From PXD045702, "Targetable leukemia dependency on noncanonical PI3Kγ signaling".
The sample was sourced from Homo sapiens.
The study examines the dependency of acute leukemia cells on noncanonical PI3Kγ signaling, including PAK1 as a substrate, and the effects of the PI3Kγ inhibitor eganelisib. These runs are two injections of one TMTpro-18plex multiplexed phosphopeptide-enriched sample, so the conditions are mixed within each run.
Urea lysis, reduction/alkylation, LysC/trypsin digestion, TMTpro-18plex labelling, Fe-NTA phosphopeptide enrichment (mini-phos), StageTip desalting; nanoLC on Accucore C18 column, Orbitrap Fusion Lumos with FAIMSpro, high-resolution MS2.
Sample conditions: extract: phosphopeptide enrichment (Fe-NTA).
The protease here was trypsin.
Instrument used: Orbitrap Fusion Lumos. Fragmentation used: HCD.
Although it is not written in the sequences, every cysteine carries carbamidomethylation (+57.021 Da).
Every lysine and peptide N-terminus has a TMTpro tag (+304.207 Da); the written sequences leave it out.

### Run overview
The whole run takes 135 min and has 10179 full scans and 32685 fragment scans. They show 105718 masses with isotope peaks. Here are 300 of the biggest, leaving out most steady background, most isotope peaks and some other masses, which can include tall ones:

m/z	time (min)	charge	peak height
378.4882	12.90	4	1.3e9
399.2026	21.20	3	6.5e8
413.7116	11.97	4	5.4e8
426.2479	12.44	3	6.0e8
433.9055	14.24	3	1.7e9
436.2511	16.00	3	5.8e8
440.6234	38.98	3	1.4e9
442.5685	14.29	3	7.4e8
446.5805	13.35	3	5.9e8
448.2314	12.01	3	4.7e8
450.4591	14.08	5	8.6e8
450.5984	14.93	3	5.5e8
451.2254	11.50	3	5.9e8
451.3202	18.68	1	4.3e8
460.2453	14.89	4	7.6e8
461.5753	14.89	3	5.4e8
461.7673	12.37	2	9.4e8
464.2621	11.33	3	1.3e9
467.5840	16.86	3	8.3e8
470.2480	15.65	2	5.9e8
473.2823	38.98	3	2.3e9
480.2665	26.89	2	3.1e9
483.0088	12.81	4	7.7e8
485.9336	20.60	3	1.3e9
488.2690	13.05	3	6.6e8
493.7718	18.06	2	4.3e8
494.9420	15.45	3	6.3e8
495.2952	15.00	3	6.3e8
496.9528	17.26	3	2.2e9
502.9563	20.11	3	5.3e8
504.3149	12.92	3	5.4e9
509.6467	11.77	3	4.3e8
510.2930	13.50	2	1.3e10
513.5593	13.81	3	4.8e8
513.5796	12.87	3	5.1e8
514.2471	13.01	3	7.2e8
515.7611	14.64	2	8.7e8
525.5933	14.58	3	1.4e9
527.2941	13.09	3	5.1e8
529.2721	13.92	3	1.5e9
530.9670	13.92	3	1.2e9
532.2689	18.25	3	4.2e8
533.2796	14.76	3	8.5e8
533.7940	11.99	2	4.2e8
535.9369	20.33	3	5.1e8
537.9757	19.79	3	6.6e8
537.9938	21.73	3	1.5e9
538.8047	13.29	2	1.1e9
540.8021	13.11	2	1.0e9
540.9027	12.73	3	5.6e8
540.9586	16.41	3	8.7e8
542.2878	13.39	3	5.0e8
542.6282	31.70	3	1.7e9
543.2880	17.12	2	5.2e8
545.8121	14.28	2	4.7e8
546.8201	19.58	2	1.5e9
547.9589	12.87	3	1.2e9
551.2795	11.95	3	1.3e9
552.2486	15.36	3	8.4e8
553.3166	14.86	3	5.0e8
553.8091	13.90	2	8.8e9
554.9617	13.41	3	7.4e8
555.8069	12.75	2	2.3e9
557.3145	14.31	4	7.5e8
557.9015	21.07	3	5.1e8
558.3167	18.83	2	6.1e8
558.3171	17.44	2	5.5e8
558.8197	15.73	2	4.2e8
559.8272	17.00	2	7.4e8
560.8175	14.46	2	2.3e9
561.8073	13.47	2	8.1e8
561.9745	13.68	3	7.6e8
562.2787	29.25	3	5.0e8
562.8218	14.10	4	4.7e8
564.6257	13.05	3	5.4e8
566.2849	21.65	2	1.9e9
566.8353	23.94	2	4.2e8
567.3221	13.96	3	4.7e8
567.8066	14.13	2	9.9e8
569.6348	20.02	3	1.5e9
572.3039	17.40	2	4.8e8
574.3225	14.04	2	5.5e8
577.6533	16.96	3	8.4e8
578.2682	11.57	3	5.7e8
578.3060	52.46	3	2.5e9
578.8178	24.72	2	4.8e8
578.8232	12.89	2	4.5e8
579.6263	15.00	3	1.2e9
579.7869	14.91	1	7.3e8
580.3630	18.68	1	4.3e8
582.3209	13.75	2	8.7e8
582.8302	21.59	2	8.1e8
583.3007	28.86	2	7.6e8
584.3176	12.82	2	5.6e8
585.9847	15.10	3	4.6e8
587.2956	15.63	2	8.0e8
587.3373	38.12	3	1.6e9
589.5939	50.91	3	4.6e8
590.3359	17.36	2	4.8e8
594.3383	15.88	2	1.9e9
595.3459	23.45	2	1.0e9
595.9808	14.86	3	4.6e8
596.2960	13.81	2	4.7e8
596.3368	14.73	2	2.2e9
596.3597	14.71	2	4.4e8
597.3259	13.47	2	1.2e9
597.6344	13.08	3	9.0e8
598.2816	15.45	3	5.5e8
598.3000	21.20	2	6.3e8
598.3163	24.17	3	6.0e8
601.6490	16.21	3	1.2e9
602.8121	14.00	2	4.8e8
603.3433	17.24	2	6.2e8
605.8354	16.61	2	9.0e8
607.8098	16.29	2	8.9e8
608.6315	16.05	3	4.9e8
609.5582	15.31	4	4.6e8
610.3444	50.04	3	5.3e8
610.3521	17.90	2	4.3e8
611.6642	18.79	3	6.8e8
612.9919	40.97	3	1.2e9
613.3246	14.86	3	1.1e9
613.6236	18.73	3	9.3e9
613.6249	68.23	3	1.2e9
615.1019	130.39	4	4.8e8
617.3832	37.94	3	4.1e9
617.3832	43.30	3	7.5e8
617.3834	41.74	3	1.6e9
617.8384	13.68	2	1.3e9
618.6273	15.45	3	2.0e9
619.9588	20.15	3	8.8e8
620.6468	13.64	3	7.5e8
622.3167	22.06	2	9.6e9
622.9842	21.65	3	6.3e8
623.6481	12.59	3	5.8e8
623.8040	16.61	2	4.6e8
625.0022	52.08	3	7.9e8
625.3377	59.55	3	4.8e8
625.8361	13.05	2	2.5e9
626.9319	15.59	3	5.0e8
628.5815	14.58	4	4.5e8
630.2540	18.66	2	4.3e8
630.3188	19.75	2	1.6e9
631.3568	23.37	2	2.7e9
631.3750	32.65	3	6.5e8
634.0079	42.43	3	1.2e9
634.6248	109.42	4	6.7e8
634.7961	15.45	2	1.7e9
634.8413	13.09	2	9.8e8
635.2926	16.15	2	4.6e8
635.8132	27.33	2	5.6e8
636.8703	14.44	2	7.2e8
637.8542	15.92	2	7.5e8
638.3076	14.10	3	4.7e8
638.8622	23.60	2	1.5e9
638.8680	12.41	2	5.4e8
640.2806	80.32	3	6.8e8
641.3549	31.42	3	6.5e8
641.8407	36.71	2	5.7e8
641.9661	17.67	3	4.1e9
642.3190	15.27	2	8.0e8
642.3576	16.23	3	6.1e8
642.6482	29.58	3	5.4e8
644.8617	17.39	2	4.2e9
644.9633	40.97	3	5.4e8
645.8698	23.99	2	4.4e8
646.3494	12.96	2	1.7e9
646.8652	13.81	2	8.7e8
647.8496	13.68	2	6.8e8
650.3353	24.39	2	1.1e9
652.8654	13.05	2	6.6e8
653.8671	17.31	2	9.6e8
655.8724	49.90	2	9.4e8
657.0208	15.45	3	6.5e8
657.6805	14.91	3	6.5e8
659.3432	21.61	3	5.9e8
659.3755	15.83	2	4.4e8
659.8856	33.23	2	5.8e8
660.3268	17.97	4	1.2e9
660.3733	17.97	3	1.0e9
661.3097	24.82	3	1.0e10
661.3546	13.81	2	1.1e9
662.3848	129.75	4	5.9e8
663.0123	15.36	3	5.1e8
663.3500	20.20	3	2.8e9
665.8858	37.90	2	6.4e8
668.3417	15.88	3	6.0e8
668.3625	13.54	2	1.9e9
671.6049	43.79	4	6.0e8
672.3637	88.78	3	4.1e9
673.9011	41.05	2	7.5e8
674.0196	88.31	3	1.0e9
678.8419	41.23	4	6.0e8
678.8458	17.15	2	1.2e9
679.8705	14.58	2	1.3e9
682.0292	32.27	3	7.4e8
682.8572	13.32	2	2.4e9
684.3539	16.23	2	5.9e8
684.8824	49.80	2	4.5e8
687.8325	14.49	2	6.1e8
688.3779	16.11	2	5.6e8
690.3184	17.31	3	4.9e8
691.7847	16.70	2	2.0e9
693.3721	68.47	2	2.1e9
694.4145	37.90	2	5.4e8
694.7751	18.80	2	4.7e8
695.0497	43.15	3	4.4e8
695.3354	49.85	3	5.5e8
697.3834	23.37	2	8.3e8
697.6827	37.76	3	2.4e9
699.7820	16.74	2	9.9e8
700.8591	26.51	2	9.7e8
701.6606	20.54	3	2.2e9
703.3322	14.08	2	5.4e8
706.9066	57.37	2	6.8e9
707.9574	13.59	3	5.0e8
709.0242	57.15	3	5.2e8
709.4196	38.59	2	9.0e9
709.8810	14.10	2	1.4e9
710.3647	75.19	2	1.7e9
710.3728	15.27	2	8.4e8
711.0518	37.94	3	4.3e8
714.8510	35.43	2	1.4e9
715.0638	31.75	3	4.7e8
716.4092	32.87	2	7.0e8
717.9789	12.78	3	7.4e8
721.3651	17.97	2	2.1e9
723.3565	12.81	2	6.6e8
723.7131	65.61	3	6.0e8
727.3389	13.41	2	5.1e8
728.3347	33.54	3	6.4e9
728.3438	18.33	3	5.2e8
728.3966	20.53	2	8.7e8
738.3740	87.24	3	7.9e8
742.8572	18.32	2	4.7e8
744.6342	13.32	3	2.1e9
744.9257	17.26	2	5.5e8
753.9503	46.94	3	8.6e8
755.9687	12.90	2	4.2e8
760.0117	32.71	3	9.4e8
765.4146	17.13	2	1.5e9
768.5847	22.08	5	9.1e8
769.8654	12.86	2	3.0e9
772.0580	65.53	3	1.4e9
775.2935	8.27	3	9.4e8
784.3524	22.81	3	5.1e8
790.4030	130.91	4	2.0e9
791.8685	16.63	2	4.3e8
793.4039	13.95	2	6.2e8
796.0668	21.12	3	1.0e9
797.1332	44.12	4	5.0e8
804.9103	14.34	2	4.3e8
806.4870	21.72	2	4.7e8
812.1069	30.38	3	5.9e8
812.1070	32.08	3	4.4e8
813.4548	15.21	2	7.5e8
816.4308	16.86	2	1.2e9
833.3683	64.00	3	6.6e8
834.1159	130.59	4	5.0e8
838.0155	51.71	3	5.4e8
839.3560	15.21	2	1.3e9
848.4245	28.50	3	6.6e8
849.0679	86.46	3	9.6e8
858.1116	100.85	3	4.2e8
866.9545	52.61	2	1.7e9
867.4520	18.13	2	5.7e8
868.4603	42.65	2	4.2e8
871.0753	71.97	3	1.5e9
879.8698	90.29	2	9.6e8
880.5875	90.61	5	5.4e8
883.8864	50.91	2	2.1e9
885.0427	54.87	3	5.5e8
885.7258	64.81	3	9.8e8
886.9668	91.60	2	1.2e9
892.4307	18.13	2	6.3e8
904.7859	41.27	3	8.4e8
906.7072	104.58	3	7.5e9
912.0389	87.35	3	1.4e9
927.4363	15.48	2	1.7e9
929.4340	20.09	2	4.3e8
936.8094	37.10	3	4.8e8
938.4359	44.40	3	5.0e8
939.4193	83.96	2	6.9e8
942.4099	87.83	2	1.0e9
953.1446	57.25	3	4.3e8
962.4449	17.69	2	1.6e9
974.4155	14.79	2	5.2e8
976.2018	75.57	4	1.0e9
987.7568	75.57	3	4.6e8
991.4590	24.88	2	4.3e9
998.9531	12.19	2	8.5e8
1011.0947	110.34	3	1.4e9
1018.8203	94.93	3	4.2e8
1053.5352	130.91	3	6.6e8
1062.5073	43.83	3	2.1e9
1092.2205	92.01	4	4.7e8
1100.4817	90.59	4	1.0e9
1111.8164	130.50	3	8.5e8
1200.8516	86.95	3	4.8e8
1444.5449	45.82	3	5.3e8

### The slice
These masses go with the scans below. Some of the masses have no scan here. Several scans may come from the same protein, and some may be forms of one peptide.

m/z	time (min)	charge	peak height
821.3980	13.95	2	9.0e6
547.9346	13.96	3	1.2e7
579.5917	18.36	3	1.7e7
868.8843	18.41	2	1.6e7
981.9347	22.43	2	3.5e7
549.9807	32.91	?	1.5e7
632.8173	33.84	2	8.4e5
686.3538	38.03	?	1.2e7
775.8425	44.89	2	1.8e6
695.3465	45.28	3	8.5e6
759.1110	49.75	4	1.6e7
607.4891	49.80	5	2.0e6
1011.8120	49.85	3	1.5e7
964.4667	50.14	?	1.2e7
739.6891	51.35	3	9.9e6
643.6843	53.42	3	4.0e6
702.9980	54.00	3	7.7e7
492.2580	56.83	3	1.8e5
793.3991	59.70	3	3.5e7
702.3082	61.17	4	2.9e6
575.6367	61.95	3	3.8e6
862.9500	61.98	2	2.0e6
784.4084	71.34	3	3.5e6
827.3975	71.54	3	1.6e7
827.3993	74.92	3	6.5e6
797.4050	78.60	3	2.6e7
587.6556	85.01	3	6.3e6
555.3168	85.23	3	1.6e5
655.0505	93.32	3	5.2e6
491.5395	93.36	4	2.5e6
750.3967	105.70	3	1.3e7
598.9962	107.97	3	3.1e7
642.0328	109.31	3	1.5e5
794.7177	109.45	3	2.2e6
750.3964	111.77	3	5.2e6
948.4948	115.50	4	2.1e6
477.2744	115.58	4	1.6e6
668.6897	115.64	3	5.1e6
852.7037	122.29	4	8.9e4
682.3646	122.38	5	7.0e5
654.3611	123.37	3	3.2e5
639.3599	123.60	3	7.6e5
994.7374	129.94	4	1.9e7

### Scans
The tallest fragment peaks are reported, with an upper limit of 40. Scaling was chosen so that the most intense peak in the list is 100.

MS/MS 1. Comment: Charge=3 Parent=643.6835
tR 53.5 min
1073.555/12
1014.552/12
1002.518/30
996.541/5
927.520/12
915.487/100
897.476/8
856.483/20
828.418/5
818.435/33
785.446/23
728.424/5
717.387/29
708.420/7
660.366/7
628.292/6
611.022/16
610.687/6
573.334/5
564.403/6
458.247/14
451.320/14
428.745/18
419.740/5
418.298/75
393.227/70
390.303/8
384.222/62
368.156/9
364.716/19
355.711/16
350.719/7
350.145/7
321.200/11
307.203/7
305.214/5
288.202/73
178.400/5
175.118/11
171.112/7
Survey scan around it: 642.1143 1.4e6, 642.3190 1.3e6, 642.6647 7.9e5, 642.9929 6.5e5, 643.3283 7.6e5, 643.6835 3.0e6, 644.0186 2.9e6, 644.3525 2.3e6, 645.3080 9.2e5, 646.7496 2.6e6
Ranking:
#1 LPS[Dehydrated]GSGAASPTGSAVDIR (fair)
#2 LPSGS[Dehydrated]GAASPTGSAVDIR (speculative)
The fragments leave the site open.
Source protein: Neuroblast differentiation-associated protein AHNAK (AHNAK, Q09666)
Peak identities for the leading candidate:
915.49	y9
418.30	b1
288.20	y2
818.44	y8
1002.52	y10
717.39	y7
785.45	b6
856.48	b7
458.25	y9++
927.52	b8
1073.56	y11
1014.55	b9
175.12	y1
368.16	PS[Dehydrated]GSG internal
897.48	y9-H2O
390.30	a1
660.37	y6
171.11	AV internal
728.42	b5
305.21	tag ion
996.54	b9-H2O
573.33	y5

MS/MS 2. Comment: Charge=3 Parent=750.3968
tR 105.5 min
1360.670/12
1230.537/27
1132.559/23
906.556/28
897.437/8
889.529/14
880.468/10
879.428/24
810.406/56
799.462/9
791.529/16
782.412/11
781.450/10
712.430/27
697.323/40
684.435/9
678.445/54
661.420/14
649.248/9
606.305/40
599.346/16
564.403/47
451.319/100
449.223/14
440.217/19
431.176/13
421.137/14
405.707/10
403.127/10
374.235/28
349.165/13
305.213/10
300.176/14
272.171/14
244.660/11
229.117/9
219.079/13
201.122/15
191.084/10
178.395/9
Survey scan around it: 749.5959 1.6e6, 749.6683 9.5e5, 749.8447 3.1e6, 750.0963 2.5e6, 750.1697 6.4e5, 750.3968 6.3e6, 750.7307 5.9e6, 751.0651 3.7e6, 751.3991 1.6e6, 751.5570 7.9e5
Ranking:
#1 S[Phospho]PQISMSDIDLNLK (firm)
Source protein: Neuroblast differentiation-associated protein AHNAK (AHNAK, Q09666)
Peak identities:
451.32	y1
810.41	b4
678.45	y3
564.40	y2
697.32	b3
906.56	y5
712.43	b4-H3PO4
1230.54	b8
879.43	b5-H2O
1132.56	b8-H3PO4
791.53	y4
599.35	b3-H3PO4
201.12	IS internal
661.42	y3-NH3
889.53	y5-NH3
421.14	SMSD internal
431.18	SDID internal
219.08	SM internal
1360.67	b10-H3PO4
782.41	a4
305.21	tag ion
191.08	SM-CO internal
799.46	b5-H3PO4
229.12	DI internal
897.44	b5

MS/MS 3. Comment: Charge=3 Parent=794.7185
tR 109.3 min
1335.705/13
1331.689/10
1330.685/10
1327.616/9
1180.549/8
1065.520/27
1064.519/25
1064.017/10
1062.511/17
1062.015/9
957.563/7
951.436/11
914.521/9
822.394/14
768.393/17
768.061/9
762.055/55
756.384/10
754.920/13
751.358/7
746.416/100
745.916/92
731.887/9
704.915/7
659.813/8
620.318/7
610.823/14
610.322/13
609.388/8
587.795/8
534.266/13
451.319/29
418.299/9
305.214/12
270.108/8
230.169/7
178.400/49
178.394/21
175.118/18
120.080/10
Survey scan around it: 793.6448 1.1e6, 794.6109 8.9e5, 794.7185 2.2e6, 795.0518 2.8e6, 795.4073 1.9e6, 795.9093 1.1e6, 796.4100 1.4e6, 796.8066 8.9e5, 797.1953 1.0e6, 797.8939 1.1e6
Ranking:
#1 RLS[Phospho]ENAFDLEAMSMLNR selected as M+1 (good)
Source protein: Protein SON (SON, P18583)
Peak identities:
1065.52	y9 iso1
1064.52	y9
175.12	y1
822.39	y7
610.82	b8-H3PO4++ iso1
610.32	b8-H3PO4++
305.21	tag ion
951.44	y8
120.08	Imm-F
751.36	y6
620.32	y5

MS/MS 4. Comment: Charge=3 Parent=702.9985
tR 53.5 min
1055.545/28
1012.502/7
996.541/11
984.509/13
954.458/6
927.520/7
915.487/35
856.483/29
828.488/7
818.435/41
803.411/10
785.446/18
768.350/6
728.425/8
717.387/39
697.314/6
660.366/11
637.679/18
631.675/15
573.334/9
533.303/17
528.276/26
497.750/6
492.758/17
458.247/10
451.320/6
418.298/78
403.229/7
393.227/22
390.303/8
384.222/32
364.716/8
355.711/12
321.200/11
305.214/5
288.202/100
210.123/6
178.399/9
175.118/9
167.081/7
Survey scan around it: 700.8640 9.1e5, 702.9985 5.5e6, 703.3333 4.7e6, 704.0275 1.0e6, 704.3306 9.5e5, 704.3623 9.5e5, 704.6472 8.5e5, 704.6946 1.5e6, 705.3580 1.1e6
Ranking:
#1 LPS[Phospho]GSGAAS[Phospho]PTGSAVDIR (good)
#2 LPSGS[Phospho]GAAS[Phospho]PTGSAVDIR (speculative)
The fragments leave the site open.
Source protein: Neuroblast differentiation-associated protein AHNAK (AHNAK, Q09666)
Peak identities for the leading candidate:
288.20	y2
418.30	b1
818.44	y8
717.39	y7
915.49	y9
856.48	b7-H3PO4
1055.55	y11-H3PO4
528.28	y11-H3PO4++
785.45	b6-H3PO4
492.76	y10-H3PO4++
984.51	y10-H3PO4
660.37	y6
458.25	y9++
573.33	y5
175.12	y1
728.43	b5-H3PO4
390.30	a1
927.52	b8-H3PO4
403.23	y3
697.31	parent-NH3+++
954.46	b7
305.21	tag ion

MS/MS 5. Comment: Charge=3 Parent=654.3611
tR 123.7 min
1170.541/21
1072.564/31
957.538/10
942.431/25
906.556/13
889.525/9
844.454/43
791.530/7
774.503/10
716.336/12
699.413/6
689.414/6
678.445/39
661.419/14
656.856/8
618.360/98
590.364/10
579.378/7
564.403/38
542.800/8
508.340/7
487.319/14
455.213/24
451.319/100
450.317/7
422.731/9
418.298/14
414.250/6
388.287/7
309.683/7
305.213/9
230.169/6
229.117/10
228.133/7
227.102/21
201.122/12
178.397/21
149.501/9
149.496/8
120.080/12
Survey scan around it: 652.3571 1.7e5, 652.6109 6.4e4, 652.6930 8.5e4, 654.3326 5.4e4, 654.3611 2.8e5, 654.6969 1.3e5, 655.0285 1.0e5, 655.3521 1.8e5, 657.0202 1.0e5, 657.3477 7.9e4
Ranking:
#1 IS[Phospho]MPEIDLNLK (firm)
Source protein: Neuroblast differentiation-associated protein AHNAK (AHNAK, Q09666)
Peak identities:
451.32	y1
618.36	b3-H3PO4
844.45	b5-H3PO4
678.45	y3
564.40	y2
1072.56	b7-H3PO4
942.43	b5
455.21	PEID internal
227.10	PE internal
1170.54	b7
487.32	b2-H3PO4
661.42	y3-NH3
418.30	b1
906.56	y5
201.12	ID-CO internal
716.34	b3
957.54	b6-H3PO4
229.12	ID internal
774.50	y4-NH3
305.21	tag ion
889.53	y5-NH3
228.13	LN internal
791.53	y4

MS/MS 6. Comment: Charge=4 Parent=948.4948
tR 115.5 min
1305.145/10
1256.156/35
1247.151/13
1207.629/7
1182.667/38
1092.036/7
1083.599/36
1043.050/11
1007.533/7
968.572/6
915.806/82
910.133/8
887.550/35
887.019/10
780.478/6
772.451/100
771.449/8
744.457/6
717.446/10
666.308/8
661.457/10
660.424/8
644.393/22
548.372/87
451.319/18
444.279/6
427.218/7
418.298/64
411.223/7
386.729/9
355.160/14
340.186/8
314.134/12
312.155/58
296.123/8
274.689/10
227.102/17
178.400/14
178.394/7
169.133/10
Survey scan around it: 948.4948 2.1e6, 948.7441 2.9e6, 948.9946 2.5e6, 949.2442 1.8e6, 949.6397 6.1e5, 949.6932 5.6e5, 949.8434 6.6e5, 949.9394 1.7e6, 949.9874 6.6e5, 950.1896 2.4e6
Ranking:
#1 LPEQPVDVPSEIADS[Phospho]SMTRPQELPELPK (tentative)
#2 LPEQPVDVPSEIADSS[Phospho]MTRPQELPELPK (speculative)
#3 LPEQPVDVPSEIADSSMT[Phospho]RPQELPELPK (speculative)
The fragments leave the site open.
Source protein: Protein SON (SON, P18583)
Peak identities for the leading candidate:
772.45	b4
548.37	y2
418.30	b1
312.16	PVD internal
1182.67	b8
1083.60	b7
887.55	y5
1256.16	y20-H3PO4++
644.39	b3
451.32	y1
227.10	PE internal
355.16	PEQ internal
314.13	PSE internal
1043.05	y16-H3PO4++
274.69	y2++
1305.15	y20++
661.46	y3
666.31	PEQPVD internal
340.19	ELP internal
296.12	PSE-H2O internal
411.22	PVDV internal
1207.63	y19-H3PO4++
1007.53	y15-H3PO4++
427.22	PSEI internal
1092.04	y16++
744.46	a4
968.57	b6
444.28	y5++

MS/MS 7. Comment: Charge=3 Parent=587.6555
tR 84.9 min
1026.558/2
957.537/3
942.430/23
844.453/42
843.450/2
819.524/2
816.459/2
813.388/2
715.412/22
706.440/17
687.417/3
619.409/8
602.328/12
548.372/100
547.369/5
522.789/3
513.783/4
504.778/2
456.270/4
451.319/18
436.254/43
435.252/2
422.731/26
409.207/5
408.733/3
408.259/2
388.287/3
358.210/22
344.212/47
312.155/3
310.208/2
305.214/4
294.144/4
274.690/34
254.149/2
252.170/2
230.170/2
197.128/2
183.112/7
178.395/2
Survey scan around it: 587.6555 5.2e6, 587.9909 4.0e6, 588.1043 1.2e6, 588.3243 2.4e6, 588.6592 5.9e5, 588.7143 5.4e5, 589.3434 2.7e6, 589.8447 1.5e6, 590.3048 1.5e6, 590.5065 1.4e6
Ranking:
#1 MPS[Phospho]LEISAPK (firm)
Source protein: Neuroblast differentiation-associated protein AHNAK (AHNAK, Q09666)
Peak identities:
548.37	y2
436.25	b1
844.45	b5-H3PO4
274.69	y2++
942.43	b5
715.41	b4-H3PO4
451.32	y1
706.44	y4
602.33	b3-H3PO4
619.41	y3
305.21	tag ion
957.54	b6-H3PO4
408.26	a1
813.39	b4
310.21	y3++
819.52	y5

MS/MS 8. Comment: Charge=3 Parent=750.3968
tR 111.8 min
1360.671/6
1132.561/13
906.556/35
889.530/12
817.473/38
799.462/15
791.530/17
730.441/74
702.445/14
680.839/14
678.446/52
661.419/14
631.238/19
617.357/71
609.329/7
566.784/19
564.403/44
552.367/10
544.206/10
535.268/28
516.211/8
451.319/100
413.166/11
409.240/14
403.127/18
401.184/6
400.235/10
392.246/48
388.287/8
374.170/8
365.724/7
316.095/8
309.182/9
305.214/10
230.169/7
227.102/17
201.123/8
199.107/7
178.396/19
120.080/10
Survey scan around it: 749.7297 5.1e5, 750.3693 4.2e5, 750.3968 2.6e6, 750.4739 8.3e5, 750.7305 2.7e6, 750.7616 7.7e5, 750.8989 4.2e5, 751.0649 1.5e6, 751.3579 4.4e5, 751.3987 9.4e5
Same precursor as scan 2, but 6 min later. A modification may sit on another residue here, which would move the fragments between the two sites. The peaks in common include scan 2's y1, y2, y3, y4 and y5.
Ranking:
#1 SPQISMS[Phospho]DIDLNLK (firm)
Source protein: Neuroblast differentiation-associated protein AHNAK (AHNAK, Q09666)
Peak identities:
451.32	y1
730.44	b4
617.36	b3
678.45	y3
392.25	b1
564.40	y2
817.47	b5
906.56	y5
791.53	y4
799.46	b5-H2O
702.45	a4
661.42	y3-NH3
1132.56	b8-H3PO4
889.53	y5-NH3
305.21	tag ion
201.12	IS internal
1360.67	b10-H3PO4

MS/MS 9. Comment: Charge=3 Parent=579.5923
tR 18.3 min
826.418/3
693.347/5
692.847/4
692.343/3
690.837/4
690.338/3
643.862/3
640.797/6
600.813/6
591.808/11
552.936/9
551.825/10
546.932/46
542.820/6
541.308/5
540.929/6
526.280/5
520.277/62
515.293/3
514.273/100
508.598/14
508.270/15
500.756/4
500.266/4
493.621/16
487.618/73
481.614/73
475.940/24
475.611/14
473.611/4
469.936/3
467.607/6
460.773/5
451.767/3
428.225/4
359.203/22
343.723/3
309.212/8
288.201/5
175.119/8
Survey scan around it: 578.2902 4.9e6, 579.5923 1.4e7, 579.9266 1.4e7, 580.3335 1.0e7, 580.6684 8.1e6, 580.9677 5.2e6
Ranking:
#1 RRS[Phospho]FS[Phospho]IS[Phospho]PSR (good)
Source protein: Protein SON (SON, P18583)
Peak identities:
546.93	parent-H3PO4+++
359.20	y3
175.12	y1
309.21	b2++
640.80	b7-H3PO4++
541.31	y5-H3PO4
500.76	b5-H3PO4++
428.23	y4-H3PO4
343.72	b3-H3PO4++

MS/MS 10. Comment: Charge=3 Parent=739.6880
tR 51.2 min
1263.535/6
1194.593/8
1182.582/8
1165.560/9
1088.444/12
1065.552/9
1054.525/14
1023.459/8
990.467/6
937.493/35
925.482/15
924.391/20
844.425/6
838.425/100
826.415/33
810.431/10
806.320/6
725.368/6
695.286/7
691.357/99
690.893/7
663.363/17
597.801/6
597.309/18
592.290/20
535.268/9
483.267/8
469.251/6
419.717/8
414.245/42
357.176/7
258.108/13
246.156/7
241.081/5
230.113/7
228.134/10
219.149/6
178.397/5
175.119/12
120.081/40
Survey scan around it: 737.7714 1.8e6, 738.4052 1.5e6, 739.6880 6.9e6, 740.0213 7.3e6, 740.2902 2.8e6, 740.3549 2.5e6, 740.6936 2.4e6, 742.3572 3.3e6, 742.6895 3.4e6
Ranking:
#1 DDGVFVQEVTQNS[Phospho]PAAR (firm)
Source protein: Neuroblast differentiation-associated protein AHNAK (AHNAK, Q09666)
Peak identities:
838.43	b5
691.36	b4
414.25	y4
120.08	Imm-F
937.49	b6
826.42	y8-H3PO4
592.29	b3
924.39	y8
597.31	y6-H3PO4
663.36	a4
925.48	y9-H3PO4
1054.53	y10-H3PO4
258.11	QE internal
175.12	y1
228.13	VQ internal
810.43	a5
535.27	b2
1065.55	b7
1023.46	y9
1194.59	b8
483.27	y5-H3PO4
1182.58	y11-H3PO4
357.18	VQE internal
695.29	y6
246.16	y2
230.11	TQ internal
1263.54	y11-NH3
725.37	y7-H3PO4
806.32	y7-NH3

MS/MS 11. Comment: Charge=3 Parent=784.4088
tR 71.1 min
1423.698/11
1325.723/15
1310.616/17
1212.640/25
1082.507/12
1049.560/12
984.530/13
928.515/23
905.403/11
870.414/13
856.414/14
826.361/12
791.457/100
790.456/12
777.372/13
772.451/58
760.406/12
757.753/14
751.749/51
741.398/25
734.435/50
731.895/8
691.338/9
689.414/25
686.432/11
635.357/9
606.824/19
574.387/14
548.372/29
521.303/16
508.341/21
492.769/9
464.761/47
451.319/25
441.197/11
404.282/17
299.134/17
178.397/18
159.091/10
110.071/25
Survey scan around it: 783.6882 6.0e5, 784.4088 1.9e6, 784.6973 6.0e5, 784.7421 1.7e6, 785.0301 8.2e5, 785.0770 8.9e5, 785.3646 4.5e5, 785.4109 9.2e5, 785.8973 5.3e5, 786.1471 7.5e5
Ranking:
#1 VGIDT[Phospho]PDIDIHGPEGK (firm)
Source protein: Neuroblast differentiation-associated protein AHNAK (AHNAK, Q09666)
Peak identities:
791.46	y5
772.45	b5-H3PO4
751.75	parent-H3PO4+++
734.44	y4
464.76	y6++
741.40	y11++
1212.64	b9-H3PO4
451.32	y1
689.41	b4
110.07	Imm-H
928.52	y6
508.34	y2
404.28	b1
1310.62	b9
521.30	y7++
1325.72	b10-H3PO4
574.39	b3
984.53	b7-H3PO4
760.41	b12-H3PO4++
1082.51	b7
441.20	PDID internal
1423.70	b10
635.36	y9++
691.34	PDIDIH internal
731.90	b11-H3PO4++

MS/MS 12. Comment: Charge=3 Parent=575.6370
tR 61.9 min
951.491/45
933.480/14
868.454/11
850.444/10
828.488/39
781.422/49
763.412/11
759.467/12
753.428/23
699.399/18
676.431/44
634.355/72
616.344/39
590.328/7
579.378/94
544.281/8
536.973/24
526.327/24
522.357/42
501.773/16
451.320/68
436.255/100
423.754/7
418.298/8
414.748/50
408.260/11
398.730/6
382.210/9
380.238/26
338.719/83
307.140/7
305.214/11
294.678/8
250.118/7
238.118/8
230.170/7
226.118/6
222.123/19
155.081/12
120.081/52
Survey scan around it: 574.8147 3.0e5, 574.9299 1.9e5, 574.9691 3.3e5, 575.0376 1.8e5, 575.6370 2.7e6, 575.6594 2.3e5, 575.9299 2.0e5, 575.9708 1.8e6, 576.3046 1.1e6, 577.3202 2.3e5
Ranking:
#1 MPTFST[Phospho]PGAK (firm)
Source protein: Neuroblast differentiation-associated protein AHNAK (AHNAK, Q09666)
Peak identities:
436.26	b1
579.38	y3
338.72	y4++
634.36	b3
451.32	y1
120.08	Imm-F
781.42	b4
951.49	b6-H3PO4
676.43	y4
522.36	y2
616.34	b3-H2O
380.24	y5-H3PO4++
753.43	a4
759.47	y5-H3PO4
155.08	PG internal
763.41	b4-H2O
408.26	a1
868.45	b5
305.21	tag ion
850.44	b5-H2O
423.75	y6-H3PO4++
226.12	PGA internal

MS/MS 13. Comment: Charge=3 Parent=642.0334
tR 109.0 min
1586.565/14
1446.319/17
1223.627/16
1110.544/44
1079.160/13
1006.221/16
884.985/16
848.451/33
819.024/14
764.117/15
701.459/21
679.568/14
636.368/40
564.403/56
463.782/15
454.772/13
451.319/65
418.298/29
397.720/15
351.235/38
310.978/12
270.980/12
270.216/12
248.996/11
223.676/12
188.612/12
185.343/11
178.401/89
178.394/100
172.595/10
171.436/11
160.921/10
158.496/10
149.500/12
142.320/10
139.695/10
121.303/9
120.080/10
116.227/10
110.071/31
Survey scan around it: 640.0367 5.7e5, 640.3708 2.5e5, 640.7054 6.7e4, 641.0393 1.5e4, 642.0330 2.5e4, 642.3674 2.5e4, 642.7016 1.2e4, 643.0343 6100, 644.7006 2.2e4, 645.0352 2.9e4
Ranking:
#1 ISMPDFDLHLK (good)
Source protein: Neuroblast differentiation-associated protein AHNAK (AHNAK, Q09666)
Peak identities:
451.32	y1
564.40	y2
1110.54	b7
636.37	b3
351.24	y3++
848.45	b5
110.07	Imm-H
418.30	b1
701.46	y3
1223.63	b8
120.08	Imm-F

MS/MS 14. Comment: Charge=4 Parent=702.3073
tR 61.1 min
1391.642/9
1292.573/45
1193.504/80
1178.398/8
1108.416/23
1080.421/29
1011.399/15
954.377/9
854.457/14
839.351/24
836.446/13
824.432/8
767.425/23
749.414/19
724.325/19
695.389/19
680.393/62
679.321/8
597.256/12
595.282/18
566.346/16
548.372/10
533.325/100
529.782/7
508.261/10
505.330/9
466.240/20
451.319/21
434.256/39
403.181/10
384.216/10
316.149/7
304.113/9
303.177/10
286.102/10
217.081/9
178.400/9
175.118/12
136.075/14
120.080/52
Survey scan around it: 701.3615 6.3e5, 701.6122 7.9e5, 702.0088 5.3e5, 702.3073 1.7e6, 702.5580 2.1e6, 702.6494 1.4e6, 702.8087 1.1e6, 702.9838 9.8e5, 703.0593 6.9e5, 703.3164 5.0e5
Ranking:
#1 EVFSSCSSEVVLS[Phospho]GDDEEYQR (firm)
Source protein: Neuroblast differentiation-associated protein AHNAK (AHNAK, Q09666)
Peak identities:
533.33	b2
1193.50	y10-H3PO4
680.39	b3
120.08	Imm-F
1292.57	y11-H3PO4
434.26	b1
1080.42	y9-H3PO4
839.35	y6
767.43	b4
466.24	y3
724.33	y5
749.41	b4-H2O
595.28	y4
1011.40	y8
854.46	b5
136.08	Imm-Y
836.45	b5-H2O
175.12	y1
597.26	y10-H3PO4++
403.18	SSEV internal
303.18	y2
286.10	SSE-H2O internal
1391.64	y12-H3PO4
217.08	SE internal
304.11	SSE internal
505.33	a2
954.38	y7
1178.40	y9
316.15	SEV internal

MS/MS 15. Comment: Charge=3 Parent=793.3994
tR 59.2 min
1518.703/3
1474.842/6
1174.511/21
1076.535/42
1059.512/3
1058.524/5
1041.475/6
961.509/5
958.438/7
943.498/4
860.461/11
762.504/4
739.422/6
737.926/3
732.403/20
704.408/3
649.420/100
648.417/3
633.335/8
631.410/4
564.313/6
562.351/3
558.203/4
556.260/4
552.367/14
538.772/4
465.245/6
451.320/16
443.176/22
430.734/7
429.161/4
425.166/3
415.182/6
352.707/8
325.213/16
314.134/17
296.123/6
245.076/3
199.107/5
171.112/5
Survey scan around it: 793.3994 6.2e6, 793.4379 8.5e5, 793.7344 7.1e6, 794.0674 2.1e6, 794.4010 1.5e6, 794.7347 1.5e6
Ranking:
#1 CVS[Phospho]VQTDPTDEIPTK (firm)
Source protein: Protein SON (SON, P18583)
Peak identities:
649.42	y3
1076.54	b7-H3PO4
443.18	PTDE internal
1174.51	b7
732.40	b4-H3PO4
314.13	TDP internal
451.32	y1
325.21	y3++
552.37	y2
860.46	b5-H3PO4
633.34	b3-H3PO4
958.44	b5
296.12	TDP-H2O internal
1041.48	b6-H2O
415.18	TDPT internal
465.25	b1
564.31	b2
961.51	b6-H3PO4
199.11	PT internal
171.11	PT-CO internal
762.50	y4
429.16	DPTD internal
556.26	PTDEI internal
631.41	y3-H2O
1518.70	b11-H3PO4
245.08	DE internal

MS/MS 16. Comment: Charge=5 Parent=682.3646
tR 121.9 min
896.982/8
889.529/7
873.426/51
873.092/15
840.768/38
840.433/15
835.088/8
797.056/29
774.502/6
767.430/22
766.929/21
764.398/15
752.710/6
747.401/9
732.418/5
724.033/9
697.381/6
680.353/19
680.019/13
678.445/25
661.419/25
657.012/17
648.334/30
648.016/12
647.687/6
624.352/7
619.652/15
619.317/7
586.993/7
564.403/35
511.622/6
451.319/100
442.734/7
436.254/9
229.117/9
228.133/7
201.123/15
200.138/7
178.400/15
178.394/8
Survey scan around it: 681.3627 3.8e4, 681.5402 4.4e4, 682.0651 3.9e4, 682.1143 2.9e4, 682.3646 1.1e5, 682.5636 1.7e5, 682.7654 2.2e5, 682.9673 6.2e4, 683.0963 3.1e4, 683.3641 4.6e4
Against scan 2, the neutral mass is about 1158.62 Da heavier. Shared peaks include that scan's y1, y2 and y3.
Ranking:
#1 MPDVHFKS[Phospho]PQISMSDIDLNLK (good)
Source protein: Neuroblast differentiation-associated protein AHNAK (AHNAK, Q09666)
Peak identities:
451.32	y1
564.40	y2
648.33	b3
797.06	b15+++
661.42	y3-NH3
678.45	y3
767.43	b8-H3PO4++ iso1
766.93	b8-H3PO4++
657.01	b11+++
619.65	b10+++ iso1
873.09	b17+++
201.12	IS internal
229.12	DI internal
747.40	b4
436.25	b1
442.73	b5++
619.32	b10+++
228.13	LN internal
200.14	LN-CO internal
889.53	y5-NH3
774.50	y4-NH3
732.42	b7++

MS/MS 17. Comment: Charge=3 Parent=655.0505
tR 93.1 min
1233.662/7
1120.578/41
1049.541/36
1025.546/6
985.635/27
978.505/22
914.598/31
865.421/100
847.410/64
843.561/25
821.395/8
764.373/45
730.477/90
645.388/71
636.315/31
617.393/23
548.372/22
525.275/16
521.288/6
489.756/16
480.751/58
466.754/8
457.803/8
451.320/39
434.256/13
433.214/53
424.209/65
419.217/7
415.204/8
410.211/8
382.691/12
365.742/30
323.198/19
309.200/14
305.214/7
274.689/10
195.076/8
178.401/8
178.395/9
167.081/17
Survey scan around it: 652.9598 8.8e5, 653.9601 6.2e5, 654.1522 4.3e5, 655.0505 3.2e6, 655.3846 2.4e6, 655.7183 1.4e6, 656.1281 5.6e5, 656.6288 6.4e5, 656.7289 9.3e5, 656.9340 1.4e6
Ranking:
#1 ESDQTLAALLS[Dehydrated]PK (good)
Source protein: Protein SON (SON, P18583)
Peak identities:
865.42	b5
730.48	y4
847.41	b5-H2O
764.37	b4
1120.58	b8
451.32	y1
1049.54	b7
914.60	y6
636.32	b3
365.74	y4++
985.64	y7
843.56	y5
617.39	y3
548.37	y2
978.51	b6
167.08	S[Dehydrated]P internal
309.20	y3++
434.26	b1
274.69	y2++
457.80	y6++
305.21	tag ion
1233.66	b9
521.29	b2

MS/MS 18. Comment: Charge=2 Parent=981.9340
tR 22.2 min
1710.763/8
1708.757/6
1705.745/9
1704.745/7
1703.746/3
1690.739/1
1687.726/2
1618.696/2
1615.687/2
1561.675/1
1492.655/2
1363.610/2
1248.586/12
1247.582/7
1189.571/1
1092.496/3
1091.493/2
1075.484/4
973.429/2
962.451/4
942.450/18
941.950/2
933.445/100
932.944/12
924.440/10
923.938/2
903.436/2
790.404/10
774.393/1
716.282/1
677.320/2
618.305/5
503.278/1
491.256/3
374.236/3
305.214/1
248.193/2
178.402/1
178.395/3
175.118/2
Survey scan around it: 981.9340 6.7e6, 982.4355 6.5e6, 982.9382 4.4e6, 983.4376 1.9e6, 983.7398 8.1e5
Ranking:
#1 S[Phospho]EDGVEGDLGETQSR (firm)
Source protein: Neuroblast differentiation-associated protein AHNAK (AHNAK, Q09666)
Peak identities:
932.94	parent-H3PO4++
790.40	y7
1247.58	y12
618.31	b3-H3PO4
1075.48	b8-H3PO4
962.45	y9
491.26	y4
903.44	b6-H3PO4
1091.49	y10
677.32	y6
175.12	y1
716.28	b3
774.39	b5-H3PO4
503.28	b2-H3PO4
305.21	tag ion

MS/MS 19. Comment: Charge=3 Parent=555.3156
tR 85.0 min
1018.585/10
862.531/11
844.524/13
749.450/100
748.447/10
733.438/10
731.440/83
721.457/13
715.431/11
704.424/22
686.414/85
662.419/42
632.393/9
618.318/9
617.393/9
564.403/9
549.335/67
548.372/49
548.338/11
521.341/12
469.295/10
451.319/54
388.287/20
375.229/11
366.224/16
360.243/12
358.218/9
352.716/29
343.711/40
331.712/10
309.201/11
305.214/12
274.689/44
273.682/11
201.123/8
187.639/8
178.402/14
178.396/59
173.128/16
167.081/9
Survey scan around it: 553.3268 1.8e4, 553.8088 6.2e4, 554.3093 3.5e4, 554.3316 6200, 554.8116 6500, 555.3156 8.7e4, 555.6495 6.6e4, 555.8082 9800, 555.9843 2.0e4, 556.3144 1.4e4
Ranking:
#1 PFLSISS[Phospho]PK (good)
#2 PFLSIS[Phospho]SPK (speculative)
The fragments leave the site open.
Source protein: Neuroblast differentiation-associated protein AHNAK (AHNAK, Q09666)
Peak identities for the leading candidate:
749.45	b4
731.44	b4-H2O
549.34	b2
451.32	y1
548.37	y2
274.69	y2++
662.42	b3
352.72	y4-H3PO4++
704.42	y4-H3PO4
173.13	LS-CO internal
721.46	a4
844.52	b5-H2O
305.21	tag ion
521.34	a2
309.20	y3-H3PO4++
862.53	b5
1018.59	b7-H3PO4
617.39	y3-H3PO4
201.12	LS internal

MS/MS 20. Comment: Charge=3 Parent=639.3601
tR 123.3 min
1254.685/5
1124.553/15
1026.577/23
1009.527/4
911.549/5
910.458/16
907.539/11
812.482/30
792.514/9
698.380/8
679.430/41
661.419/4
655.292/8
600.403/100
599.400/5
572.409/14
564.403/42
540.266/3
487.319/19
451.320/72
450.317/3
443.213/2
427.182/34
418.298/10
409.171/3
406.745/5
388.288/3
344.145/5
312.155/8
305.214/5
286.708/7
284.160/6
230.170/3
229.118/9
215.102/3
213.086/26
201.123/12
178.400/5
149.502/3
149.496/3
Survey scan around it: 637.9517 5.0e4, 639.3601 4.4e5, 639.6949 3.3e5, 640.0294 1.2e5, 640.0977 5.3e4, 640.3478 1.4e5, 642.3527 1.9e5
Ranking:
#1 IS[Phospho]IPDVDLDLK (firm)
Source protein: Neuroblast differentiation-associated protein AHNAK (AHNAK, Q09666)
Peak identities:
600.40	b3-H3PO4
451.32	y1
564.40	y2
679.43	y3
427.18	PDVD internal
812.48	b5-H3PO4
213.09	PD internal
1026.58	b7-H3PO4
487.32	b2-H3PO4
910.46	b5
1124.55	b7
201.12	DL-CO internal
907.54	y5
418.30	b1
792.51	y4
229.12	DL internal
655.29	PDVDLD internal
698.38	b3
312.16	PDV internal
1254.69	b9-H3PO4
344.15	DLD internal
911.55	b6-H3PO4
305.21	tag ion
1009.53	b6
661.42	y3-H2O
540.27	PDVDL internal
215.10	DV internal
443.21	DVDL internal

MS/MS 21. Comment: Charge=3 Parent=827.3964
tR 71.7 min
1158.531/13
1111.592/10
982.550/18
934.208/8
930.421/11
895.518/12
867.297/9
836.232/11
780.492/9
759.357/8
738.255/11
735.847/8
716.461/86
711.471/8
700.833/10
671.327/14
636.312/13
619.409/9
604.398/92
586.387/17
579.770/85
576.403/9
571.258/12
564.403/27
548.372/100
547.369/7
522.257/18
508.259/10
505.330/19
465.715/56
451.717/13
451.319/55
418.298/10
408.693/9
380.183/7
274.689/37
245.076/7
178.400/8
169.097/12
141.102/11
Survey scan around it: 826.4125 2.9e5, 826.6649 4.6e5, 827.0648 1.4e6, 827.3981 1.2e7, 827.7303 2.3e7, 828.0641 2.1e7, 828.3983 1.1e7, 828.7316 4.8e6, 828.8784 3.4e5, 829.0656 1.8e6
Ranking:
#1 SHDDGNIDLESDS[Phospho]FLK (good)
Source protein: Protein SON (SON, P18583)
Peak identities:
579.77	b8++
465.72	b6++
451.32	y1
564.40	y2
982.55	y6-H3PO4
522.26	b7++
636.31	b9++
1158.53	b8
571.26	b8-NH3++
895.52	y5-H3PO4
930.42	b6
1111.59	y7-H3PO4
700.83	b10++
408.69	b5++
780.49	y4-H3PO4
711.47	y3
759.36	b4
380.18	b4++

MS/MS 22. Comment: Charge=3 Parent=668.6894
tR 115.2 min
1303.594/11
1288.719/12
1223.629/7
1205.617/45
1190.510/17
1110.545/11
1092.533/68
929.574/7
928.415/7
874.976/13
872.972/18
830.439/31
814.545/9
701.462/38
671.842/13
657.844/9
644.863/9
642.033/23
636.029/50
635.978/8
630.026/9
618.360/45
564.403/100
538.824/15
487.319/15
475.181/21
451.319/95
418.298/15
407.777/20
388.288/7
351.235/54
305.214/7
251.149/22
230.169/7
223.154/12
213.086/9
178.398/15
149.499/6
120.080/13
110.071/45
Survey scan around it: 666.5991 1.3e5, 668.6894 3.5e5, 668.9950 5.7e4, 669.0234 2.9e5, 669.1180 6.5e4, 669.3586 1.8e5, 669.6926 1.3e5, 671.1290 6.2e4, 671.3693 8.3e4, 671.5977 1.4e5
Relative to scan 13, this peptide measures about 79.97 Da heavier. Recurring here: scan 13's b1, y1, y2, y3 and y3++. Moved by the same mass: that scan's b5 to 928.42, b7 to 1190.51, b8 to 1303.59.
Ranking:
#1 IS[Phospho]MPDFDLHLK (firm)
Source protein: Neuroblast differentiation-associated protein AHNAK (AHNAK, Q09666)
Peak identities:
564.40	y2
451.32	y1
1092.53	b7-H3PO4
351.24	y3++
636.03	parent-H3PO4+++
1205.62	b8-H3PO4
110.07	Imm-H
618.36	b3-H3PO4
701.46	y3
830.44	b5-H3PO4
251.15	LH internal
475.18	PDFD internal
407.78	y4++
1190.51	b7
487.32	b2-H3PO4
418.30	b1
538.82	y6++
671.84	b9-H3PO4++
120.08	Imm-F
1288.72	y8
223.15	LH-CO internal
1303.59	b8
213.09	PD internal
644.86	y8++
814.55	y4
928.42	b5
305.21	tag ion
929.57	y5

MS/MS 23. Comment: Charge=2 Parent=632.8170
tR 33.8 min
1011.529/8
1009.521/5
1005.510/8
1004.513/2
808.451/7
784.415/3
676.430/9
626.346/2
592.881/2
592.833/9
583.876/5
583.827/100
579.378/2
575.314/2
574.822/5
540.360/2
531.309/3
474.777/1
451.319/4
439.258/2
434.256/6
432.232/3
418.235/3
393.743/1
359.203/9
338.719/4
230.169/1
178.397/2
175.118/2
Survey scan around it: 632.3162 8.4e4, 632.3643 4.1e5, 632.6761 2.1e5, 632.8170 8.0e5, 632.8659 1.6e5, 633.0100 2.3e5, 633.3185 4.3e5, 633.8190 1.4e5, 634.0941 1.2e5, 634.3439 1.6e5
Ranking:
#1 SFSIS[Phospho]PSR (good)
Source protein: Protein SON (SON, P18583)
Peak identities:
583.83	parent-H3PO4++
359.20	y3
808.45	b5-H3PO4
175.12	y1
626.35	b3

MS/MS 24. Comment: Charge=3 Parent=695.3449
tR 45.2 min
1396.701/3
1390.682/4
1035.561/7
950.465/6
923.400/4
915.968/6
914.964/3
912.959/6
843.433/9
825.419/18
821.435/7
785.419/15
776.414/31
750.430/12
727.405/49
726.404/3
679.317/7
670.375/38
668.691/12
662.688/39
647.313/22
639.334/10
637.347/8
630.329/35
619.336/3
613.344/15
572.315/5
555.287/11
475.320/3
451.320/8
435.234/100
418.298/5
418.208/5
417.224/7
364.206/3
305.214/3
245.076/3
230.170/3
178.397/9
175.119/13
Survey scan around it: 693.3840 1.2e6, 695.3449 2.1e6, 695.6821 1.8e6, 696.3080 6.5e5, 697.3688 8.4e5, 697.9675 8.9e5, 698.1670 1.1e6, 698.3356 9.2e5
Ranking:
#1 LGHDPYRLT[Phospho]PDPYR (firm)
Source protein: Protein SON (SON, P18583)
Peak identities:
435.23	y3
727.41	b4
662.69	parent-H3PO4+++
670.38	b9-H3PO4++
630.33	y10-H3PO4++
776.41	b11-H3PO4++
647.31	y5
175.12	y1
843.43	y7-H3PO4
417.22	y3-H2O
679.32	y10++
418.30	b1
572.32	b7++
418.21	y3-NH3
923.40	y7-H2O
305.21	tag ion
364.21	b4++
475.32	b2

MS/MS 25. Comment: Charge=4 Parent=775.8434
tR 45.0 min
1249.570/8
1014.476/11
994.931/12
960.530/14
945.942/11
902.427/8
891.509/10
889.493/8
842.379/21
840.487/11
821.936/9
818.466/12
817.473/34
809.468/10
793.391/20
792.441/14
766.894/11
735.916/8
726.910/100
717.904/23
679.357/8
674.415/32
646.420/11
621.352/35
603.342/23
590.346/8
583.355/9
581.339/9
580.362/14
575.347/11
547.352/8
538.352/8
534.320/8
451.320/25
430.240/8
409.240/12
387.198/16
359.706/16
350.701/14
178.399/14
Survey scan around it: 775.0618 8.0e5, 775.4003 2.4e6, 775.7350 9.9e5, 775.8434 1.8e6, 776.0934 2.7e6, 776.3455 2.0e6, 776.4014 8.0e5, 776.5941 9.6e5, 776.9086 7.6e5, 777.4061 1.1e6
Ranking: unidentified

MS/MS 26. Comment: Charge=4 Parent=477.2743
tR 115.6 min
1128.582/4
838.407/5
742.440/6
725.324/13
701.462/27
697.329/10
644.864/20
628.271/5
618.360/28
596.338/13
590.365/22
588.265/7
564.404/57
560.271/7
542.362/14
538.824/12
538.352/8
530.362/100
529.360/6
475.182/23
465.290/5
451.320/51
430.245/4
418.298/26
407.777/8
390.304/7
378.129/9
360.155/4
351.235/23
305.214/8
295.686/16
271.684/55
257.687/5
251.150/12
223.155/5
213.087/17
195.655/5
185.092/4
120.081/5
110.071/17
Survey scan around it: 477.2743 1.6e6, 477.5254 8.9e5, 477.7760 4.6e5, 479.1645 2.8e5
Relative to scan 13, the neutral mass is about 18.01 Da lighter. The peaks in common include that scan's b1, y1, y2, y3 and y3++. Shifted by that mass: scan 13's b3 to 618.36.
Ranking:
#1 IS[Dehydrated]MPDFDLHLK (good)
Source protein: Neuroblast differentiation-associated protein AHNAK (AHNAK, Q09666)
Peak identities:
564.40	y2
451.32	y1
618.36	b3
701.46	y3
418.30	b1
351.24	y3++
475.18	PDFD internal
590.37	a3
644.86	y8++
110.07	Imm-H
213.09	PD internal
725.32	PDFDLH internal
596.34	y7++
538.82	y6++
251.15	LH internal
378.13	DFD internal
407.78	y4++
305.21	tag ion
390.30	a1
588.27	PDFDL internal
223.16	LH-CO internal
120.08	Imm-F
465.29	y5++
360.16	PDF internal
185.09	PD-CO internal
430.25	y8+++

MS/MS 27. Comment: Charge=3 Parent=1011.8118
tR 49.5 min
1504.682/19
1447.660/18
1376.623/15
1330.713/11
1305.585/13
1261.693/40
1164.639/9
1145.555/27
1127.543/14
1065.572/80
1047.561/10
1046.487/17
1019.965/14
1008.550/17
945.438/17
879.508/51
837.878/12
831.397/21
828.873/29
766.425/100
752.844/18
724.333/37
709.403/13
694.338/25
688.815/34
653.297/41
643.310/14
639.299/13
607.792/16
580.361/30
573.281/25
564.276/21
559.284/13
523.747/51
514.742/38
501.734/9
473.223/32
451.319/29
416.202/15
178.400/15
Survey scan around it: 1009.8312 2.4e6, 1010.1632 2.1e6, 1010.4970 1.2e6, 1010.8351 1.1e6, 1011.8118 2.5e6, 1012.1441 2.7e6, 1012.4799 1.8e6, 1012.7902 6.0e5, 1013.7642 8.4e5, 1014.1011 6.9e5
Ranking:
#1 EMEHNTVCAAGTS[Phospho]PVGEIGEEK (firm)
Source protein: Protein SON (SON, P18583)
Peak identities:
766.43	y4
1065.57	y7
879.51	y5
523.75	b6++
653.30	b8++
1261.69	y9
514.74	b6-H2O++
724.33	b10++
688.82	b9++
473.22	b5++
580.36	y2
451.32	y1
1145.56	b7
573.28	b7++
694.34	b3
831.40	b4
564.28	b7-H2O++
1504.68	b11
752.84	b11++
1447.66	b10
1008.55	y6
1046.49	b6
945.44	b5
416.20	b4++
1376.62	b9
1127.54	b7-H2O
709.40	y3
1305.59	b8
837.88	b13-H3PO4++
1330.71	y10-H3PO4
1047.56	y7-H2O
1164.64	y8

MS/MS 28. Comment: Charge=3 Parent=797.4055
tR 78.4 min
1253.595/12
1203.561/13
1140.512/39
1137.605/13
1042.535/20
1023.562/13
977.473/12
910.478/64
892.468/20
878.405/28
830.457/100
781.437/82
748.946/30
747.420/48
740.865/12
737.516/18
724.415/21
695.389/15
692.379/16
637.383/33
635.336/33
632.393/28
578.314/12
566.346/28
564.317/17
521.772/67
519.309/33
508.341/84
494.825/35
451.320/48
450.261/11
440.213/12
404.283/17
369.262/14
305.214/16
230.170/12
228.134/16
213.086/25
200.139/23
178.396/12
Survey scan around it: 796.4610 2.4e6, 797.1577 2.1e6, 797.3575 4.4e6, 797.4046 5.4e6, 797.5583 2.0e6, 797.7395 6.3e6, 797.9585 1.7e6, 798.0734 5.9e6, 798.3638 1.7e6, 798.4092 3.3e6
Ranking:
#1 VDIDT[Phospho]PDINIEGSEGK (firm)
Source protein: Neuroblast differentiation-associated protein AHNAK (AHNAK, Q09666)
Peak identities:
830.46	b5-H3PO4
508.34	y2
781.44	y5
910.48	y6
451.32	y1
747.42	b4
1140.51	b7
519.31	b2
637.38	y3
632.39	b3
213.09	PD internal
200.14	IN-CO internal
724.42	y4
892.47	y6-H2O
1042.54	b7-H3PO4
404.28	b1
228.13	IN internal
305.21	tag ion
1137.61	y8
1023.56	y7
1253.60	b8
440.21	PDIN internal

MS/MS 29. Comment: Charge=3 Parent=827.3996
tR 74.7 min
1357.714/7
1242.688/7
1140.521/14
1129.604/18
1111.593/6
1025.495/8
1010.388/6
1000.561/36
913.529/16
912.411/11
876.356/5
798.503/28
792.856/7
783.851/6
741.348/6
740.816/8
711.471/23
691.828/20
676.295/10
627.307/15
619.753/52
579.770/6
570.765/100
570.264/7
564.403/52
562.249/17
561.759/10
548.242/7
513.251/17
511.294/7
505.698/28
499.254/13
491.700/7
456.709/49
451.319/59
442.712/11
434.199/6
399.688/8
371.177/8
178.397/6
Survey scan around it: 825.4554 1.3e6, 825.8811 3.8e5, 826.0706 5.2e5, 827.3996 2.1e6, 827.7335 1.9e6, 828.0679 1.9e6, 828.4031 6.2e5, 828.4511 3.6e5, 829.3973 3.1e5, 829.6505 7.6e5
Same precursor as scan 21, but 3 min later. A modification may sit on another residue here, which would move the fragments between the two sites. Recurring here: scan 21's y1, y2 and y3.
Ranking:
#1 S[Phospho]HDDGNIDLESDSFLK (firm)
Source protein: Protein SON (SON, P18583)
Peak identities:
570.77	b8-H3PO4++
451.32	y1
619.75	b8++
564.40	y2
456.71	b6-H3PO4++
1000.56	y6
505.70	b6++
798.50	y4
711.47	y3
691.83	b10-H3PO4++
1129.60	y7
513.25	b7-H3PO4++
913.53	y5
627.31	b9-H3PO4++
1140.52	b8-H3PO4
912.41	b6-H3PO4
676.30	b9++
1025.50	b7-H3PO4
399.69	b5-H3PO4++
740.82	b10++
371.18	b4-H3PO4++
1242.69	y8
792.86	b12-H3PO4++
511.29	b2-H3PO4
1357.71	y9
1111.59	y7-H2O
741.35	b4-H3PO4
1010.39	b6
876.36	b13-H2O++

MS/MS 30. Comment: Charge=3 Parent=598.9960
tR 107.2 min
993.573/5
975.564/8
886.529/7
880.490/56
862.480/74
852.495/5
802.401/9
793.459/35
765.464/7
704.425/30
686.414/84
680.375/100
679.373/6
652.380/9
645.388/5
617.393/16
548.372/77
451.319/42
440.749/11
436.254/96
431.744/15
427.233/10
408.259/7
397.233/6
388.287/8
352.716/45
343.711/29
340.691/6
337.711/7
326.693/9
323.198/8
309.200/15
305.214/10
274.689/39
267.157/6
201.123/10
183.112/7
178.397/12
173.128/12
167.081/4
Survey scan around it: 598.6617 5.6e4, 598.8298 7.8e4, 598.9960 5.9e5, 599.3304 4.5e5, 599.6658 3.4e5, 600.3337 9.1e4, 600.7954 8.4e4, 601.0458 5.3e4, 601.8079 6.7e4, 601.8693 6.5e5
Compared with scan 19, this peptide measures about 131.04 Da heavier. Recurring here: that scan's y1, y2 and y2++. Moved by the same mass: that scan's b2 to 680.38 (b3 here), b3 to 793.46 (b4 here), b4 to 880.49 (b5 here), b5 to 993.57 (b6 here).
Ranking:
#1 MPFLSISS[Phospho]PK (firm)
Source protein: Neuroblast differentiation-associated protein AHNAK (AHNAK, Q09666)
Peak identities:
680.38	b3
436.25	b1
548.37	y2
862.48	b5-H2O
880.49	b5
352.72	y4-H3PO4++
451.32	y1
274.69	y2++
793.46	b4
704.43	y4-H3PO4
617.39	y3-H3PO4
309.20	y3-H3PO4++
173.13	LS-CO internal
305.21	tag ion
201.12	LS internal
652.38	a3
802.40	y4
975.56	b6-H2O
765.46	a4
183.11	LS-H2O internal
408.26	a1
852.50	a5
993.57	b6

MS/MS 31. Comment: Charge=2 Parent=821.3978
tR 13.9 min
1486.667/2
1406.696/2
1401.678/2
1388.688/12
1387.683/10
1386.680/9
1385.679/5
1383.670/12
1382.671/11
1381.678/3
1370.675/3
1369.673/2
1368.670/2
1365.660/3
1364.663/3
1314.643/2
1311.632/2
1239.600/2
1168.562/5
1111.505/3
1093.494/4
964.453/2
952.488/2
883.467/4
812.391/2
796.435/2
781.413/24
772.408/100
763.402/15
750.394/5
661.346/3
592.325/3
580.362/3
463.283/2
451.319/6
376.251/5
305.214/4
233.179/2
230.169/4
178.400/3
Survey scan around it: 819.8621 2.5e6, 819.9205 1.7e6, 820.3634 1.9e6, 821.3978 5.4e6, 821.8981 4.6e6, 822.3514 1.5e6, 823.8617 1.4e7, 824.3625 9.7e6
Ranking:
#1 ASES[Phospho]SSEEK (firm)
Source protein: Protein SON (SON, P18583)
Peak identities:
772.41	parent-H3PO4++
451.32	y1
1168.56	y8-H3PO4
376.25	b1
305.21	tag ion
1093.49	b8-H3PO4
883.47	y5
661.35	b4-H3PO4
580.36	y2
592.33	b3
812.39	parent-H2O++
964.45	b7-H3PO4
796.44	y4
463.28	b2
952.49	y6-H3PO4

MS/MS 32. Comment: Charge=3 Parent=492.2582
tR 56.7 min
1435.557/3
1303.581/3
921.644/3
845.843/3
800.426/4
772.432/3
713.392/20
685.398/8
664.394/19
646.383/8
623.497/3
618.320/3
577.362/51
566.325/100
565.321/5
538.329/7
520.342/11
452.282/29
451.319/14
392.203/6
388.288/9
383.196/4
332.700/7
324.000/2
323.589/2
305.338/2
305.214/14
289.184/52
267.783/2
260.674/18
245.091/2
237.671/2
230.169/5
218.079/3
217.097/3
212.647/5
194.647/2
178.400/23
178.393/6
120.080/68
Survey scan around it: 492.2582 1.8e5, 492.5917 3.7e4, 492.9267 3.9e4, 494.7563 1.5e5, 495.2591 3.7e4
Ranking:
#1 FNFSGS[Phospho]K (firm)
Source protein: Neuroblast differentiation-associated protein AHNAK (AHNAK, Q09666)
Peak identities:
566.33	b2
120.08	Imm-F
289.18	y3-H3PO4++
577.36	y3-H3PO4
452.28	b1
713.39	b3
664.39	y4-H3PO4
260.67	y2-H3PO4++
305.21	tag ion
451.32	y1
520.34	y2-H3PO4
685.40	a3
332.70	y4-H3PO4++
538.33	a2
800.43	b4
772.43	a4
618.32	y2

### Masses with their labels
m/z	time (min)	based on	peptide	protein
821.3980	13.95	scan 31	ASES[Phospho]SSEEK	SON
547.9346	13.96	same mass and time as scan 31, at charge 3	ASES[Phospho]SSEEK	SON
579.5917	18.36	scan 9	RRS[Phospho]FS[Phospho]IS[Phospho]PSR	SON
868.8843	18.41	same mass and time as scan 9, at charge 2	RRS[Phospho]FS[Phospho]IS[Phospho]PSR	SON
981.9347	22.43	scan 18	S[Phospho]EDGVEGDLGETQSR	AHNAK
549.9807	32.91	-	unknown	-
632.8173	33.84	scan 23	SFSIS[Phospho]PSR	SON
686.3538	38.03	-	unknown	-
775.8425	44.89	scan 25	unknown	-
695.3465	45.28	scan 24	LGHDPYRLT[Phospho]PDPYR	SON
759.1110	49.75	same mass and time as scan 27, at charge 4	EMEHNTVCAAGTS[Phospho]PVGEIGEEK	SON
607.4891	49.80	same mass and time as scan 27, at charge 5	EMEHNTVCAAGTS[Phospho]PVGEIGEEK	SON
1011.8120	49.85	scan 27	EMEHNTVCAAGTS[Phospho]PVGEIGEEK	SON
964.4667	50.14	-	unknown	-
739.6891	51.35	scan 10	DDGVFVQEVTQNS[Phospho]PAAR	AHNAK
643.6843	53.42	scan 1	LPS[Dehydrated]GSGAASPTGSAVDIR (site uncertain)	AHNAK
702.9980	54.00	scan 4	LPS[Phospho]GSGAAS[Phospho]PTGSAVDIR (site uncertain)	AHNAK
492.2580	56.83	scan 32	FNFSGS[Phospho]K	AHNAK
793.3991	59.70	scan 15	CVS[Phospho]VQTDPTDEIPTK	SON
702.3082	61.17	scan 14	EVFSSCSSEVVLS[Phospho]GDDEEYQR	AHNAK
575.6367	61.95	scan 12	MPTFST[Phospho]PGAK	AHNAK
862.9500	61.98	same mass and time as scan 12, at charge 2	MPTFST[Phospho]PGAK	AHNAK
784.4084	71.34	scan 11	VGIDT[Phospho]PDIDIHGPEGK	AHNAK
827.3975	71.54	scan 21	SHDDGNIDLESDS[Phospho]FLK	SON
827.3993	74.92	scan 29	S[Phospho]HDDGNIDLESDSFLK	SON
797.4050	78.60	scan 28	VDIDT[Phospho]PDINIEGSEGK	AHNAK
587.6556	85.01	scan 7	MPS[Phospho]LEISAPK	AHNAK
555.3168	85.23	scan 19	PFLSISS[Phospho]PK (site uncertain)	AHNAK
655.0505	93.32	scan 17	ESDQTLAALLS[Dehydrated]PK	SON
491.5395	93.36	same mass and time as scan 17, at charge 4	ESDQTLAALLS[Dehydrated]PK	SON
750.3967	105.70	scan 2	S[Phospho]PQISMSDIDLNLK	AHNAK
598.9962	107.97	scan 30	MPFLSISS[Phospho]PK	AHNAK
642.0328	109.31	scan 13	ISMPDFDLHLK	AHNAK
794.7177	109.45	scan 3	RLS[Phospho]ENAFDLEAMSMLNR selected as M+1	SON
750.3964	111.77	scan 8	SPQISMS[Phospho]DIDLNLK	AHNAK
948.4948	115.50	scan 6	LPEQPVDVPSEIADS[Phospho]SMTRPQELPELPK (site uncertain)	SON
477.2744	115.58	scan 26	IS[Dehydrated]MPDFDLHLK	AHNAK
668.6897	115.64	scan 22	IS[Phospho]MPDFDLHLK	AHNAK
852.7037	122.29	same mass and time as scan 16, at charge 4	MPDVHFKS[Phospho]PQISMSDIDLNLK	AHNAK
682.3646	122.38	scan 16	MPDVHFKS[Phospho]PQISMSDIDLNLK	AHNAK
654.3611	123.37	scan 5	IS[Phospho]MPEIDLNLK	AHNAK
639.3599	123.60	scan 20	IS[Phospho]IPDVDLDLK	AHNAK
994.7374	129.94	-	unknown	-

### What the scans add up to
- Scans 1, 2, 4, 5, 7, 8, 10, 11, 12, 13, 14, 16, 18, 19, 20, 22, 26, 28, 30 and 32: 16 peptides of Neuroblast differentiation-associated protein AHNAK (AHNAK, Q09666). These scans cover residues 29-45, 103-123, 135-149, 208-225, 633-642, 2579-2589, 3293-3303, 3357-3363, 3405-3414, 3712-3727, 4509-4529, 4560-4575, 4849-4859 and 4906-4915 of its 5890 residues.
- Scans 3, 6, 9, 15, 17, 21, 23, 24, 27, 29 and 31: 10 peptides of Protein SON (SON, P18583). These scans cover residues 92-106, 142-157, 339-366, 951-964, 1544-1565, 1687-1699, 1779-1787, 1946-1955 and 2236-2252 of its 2426 residues.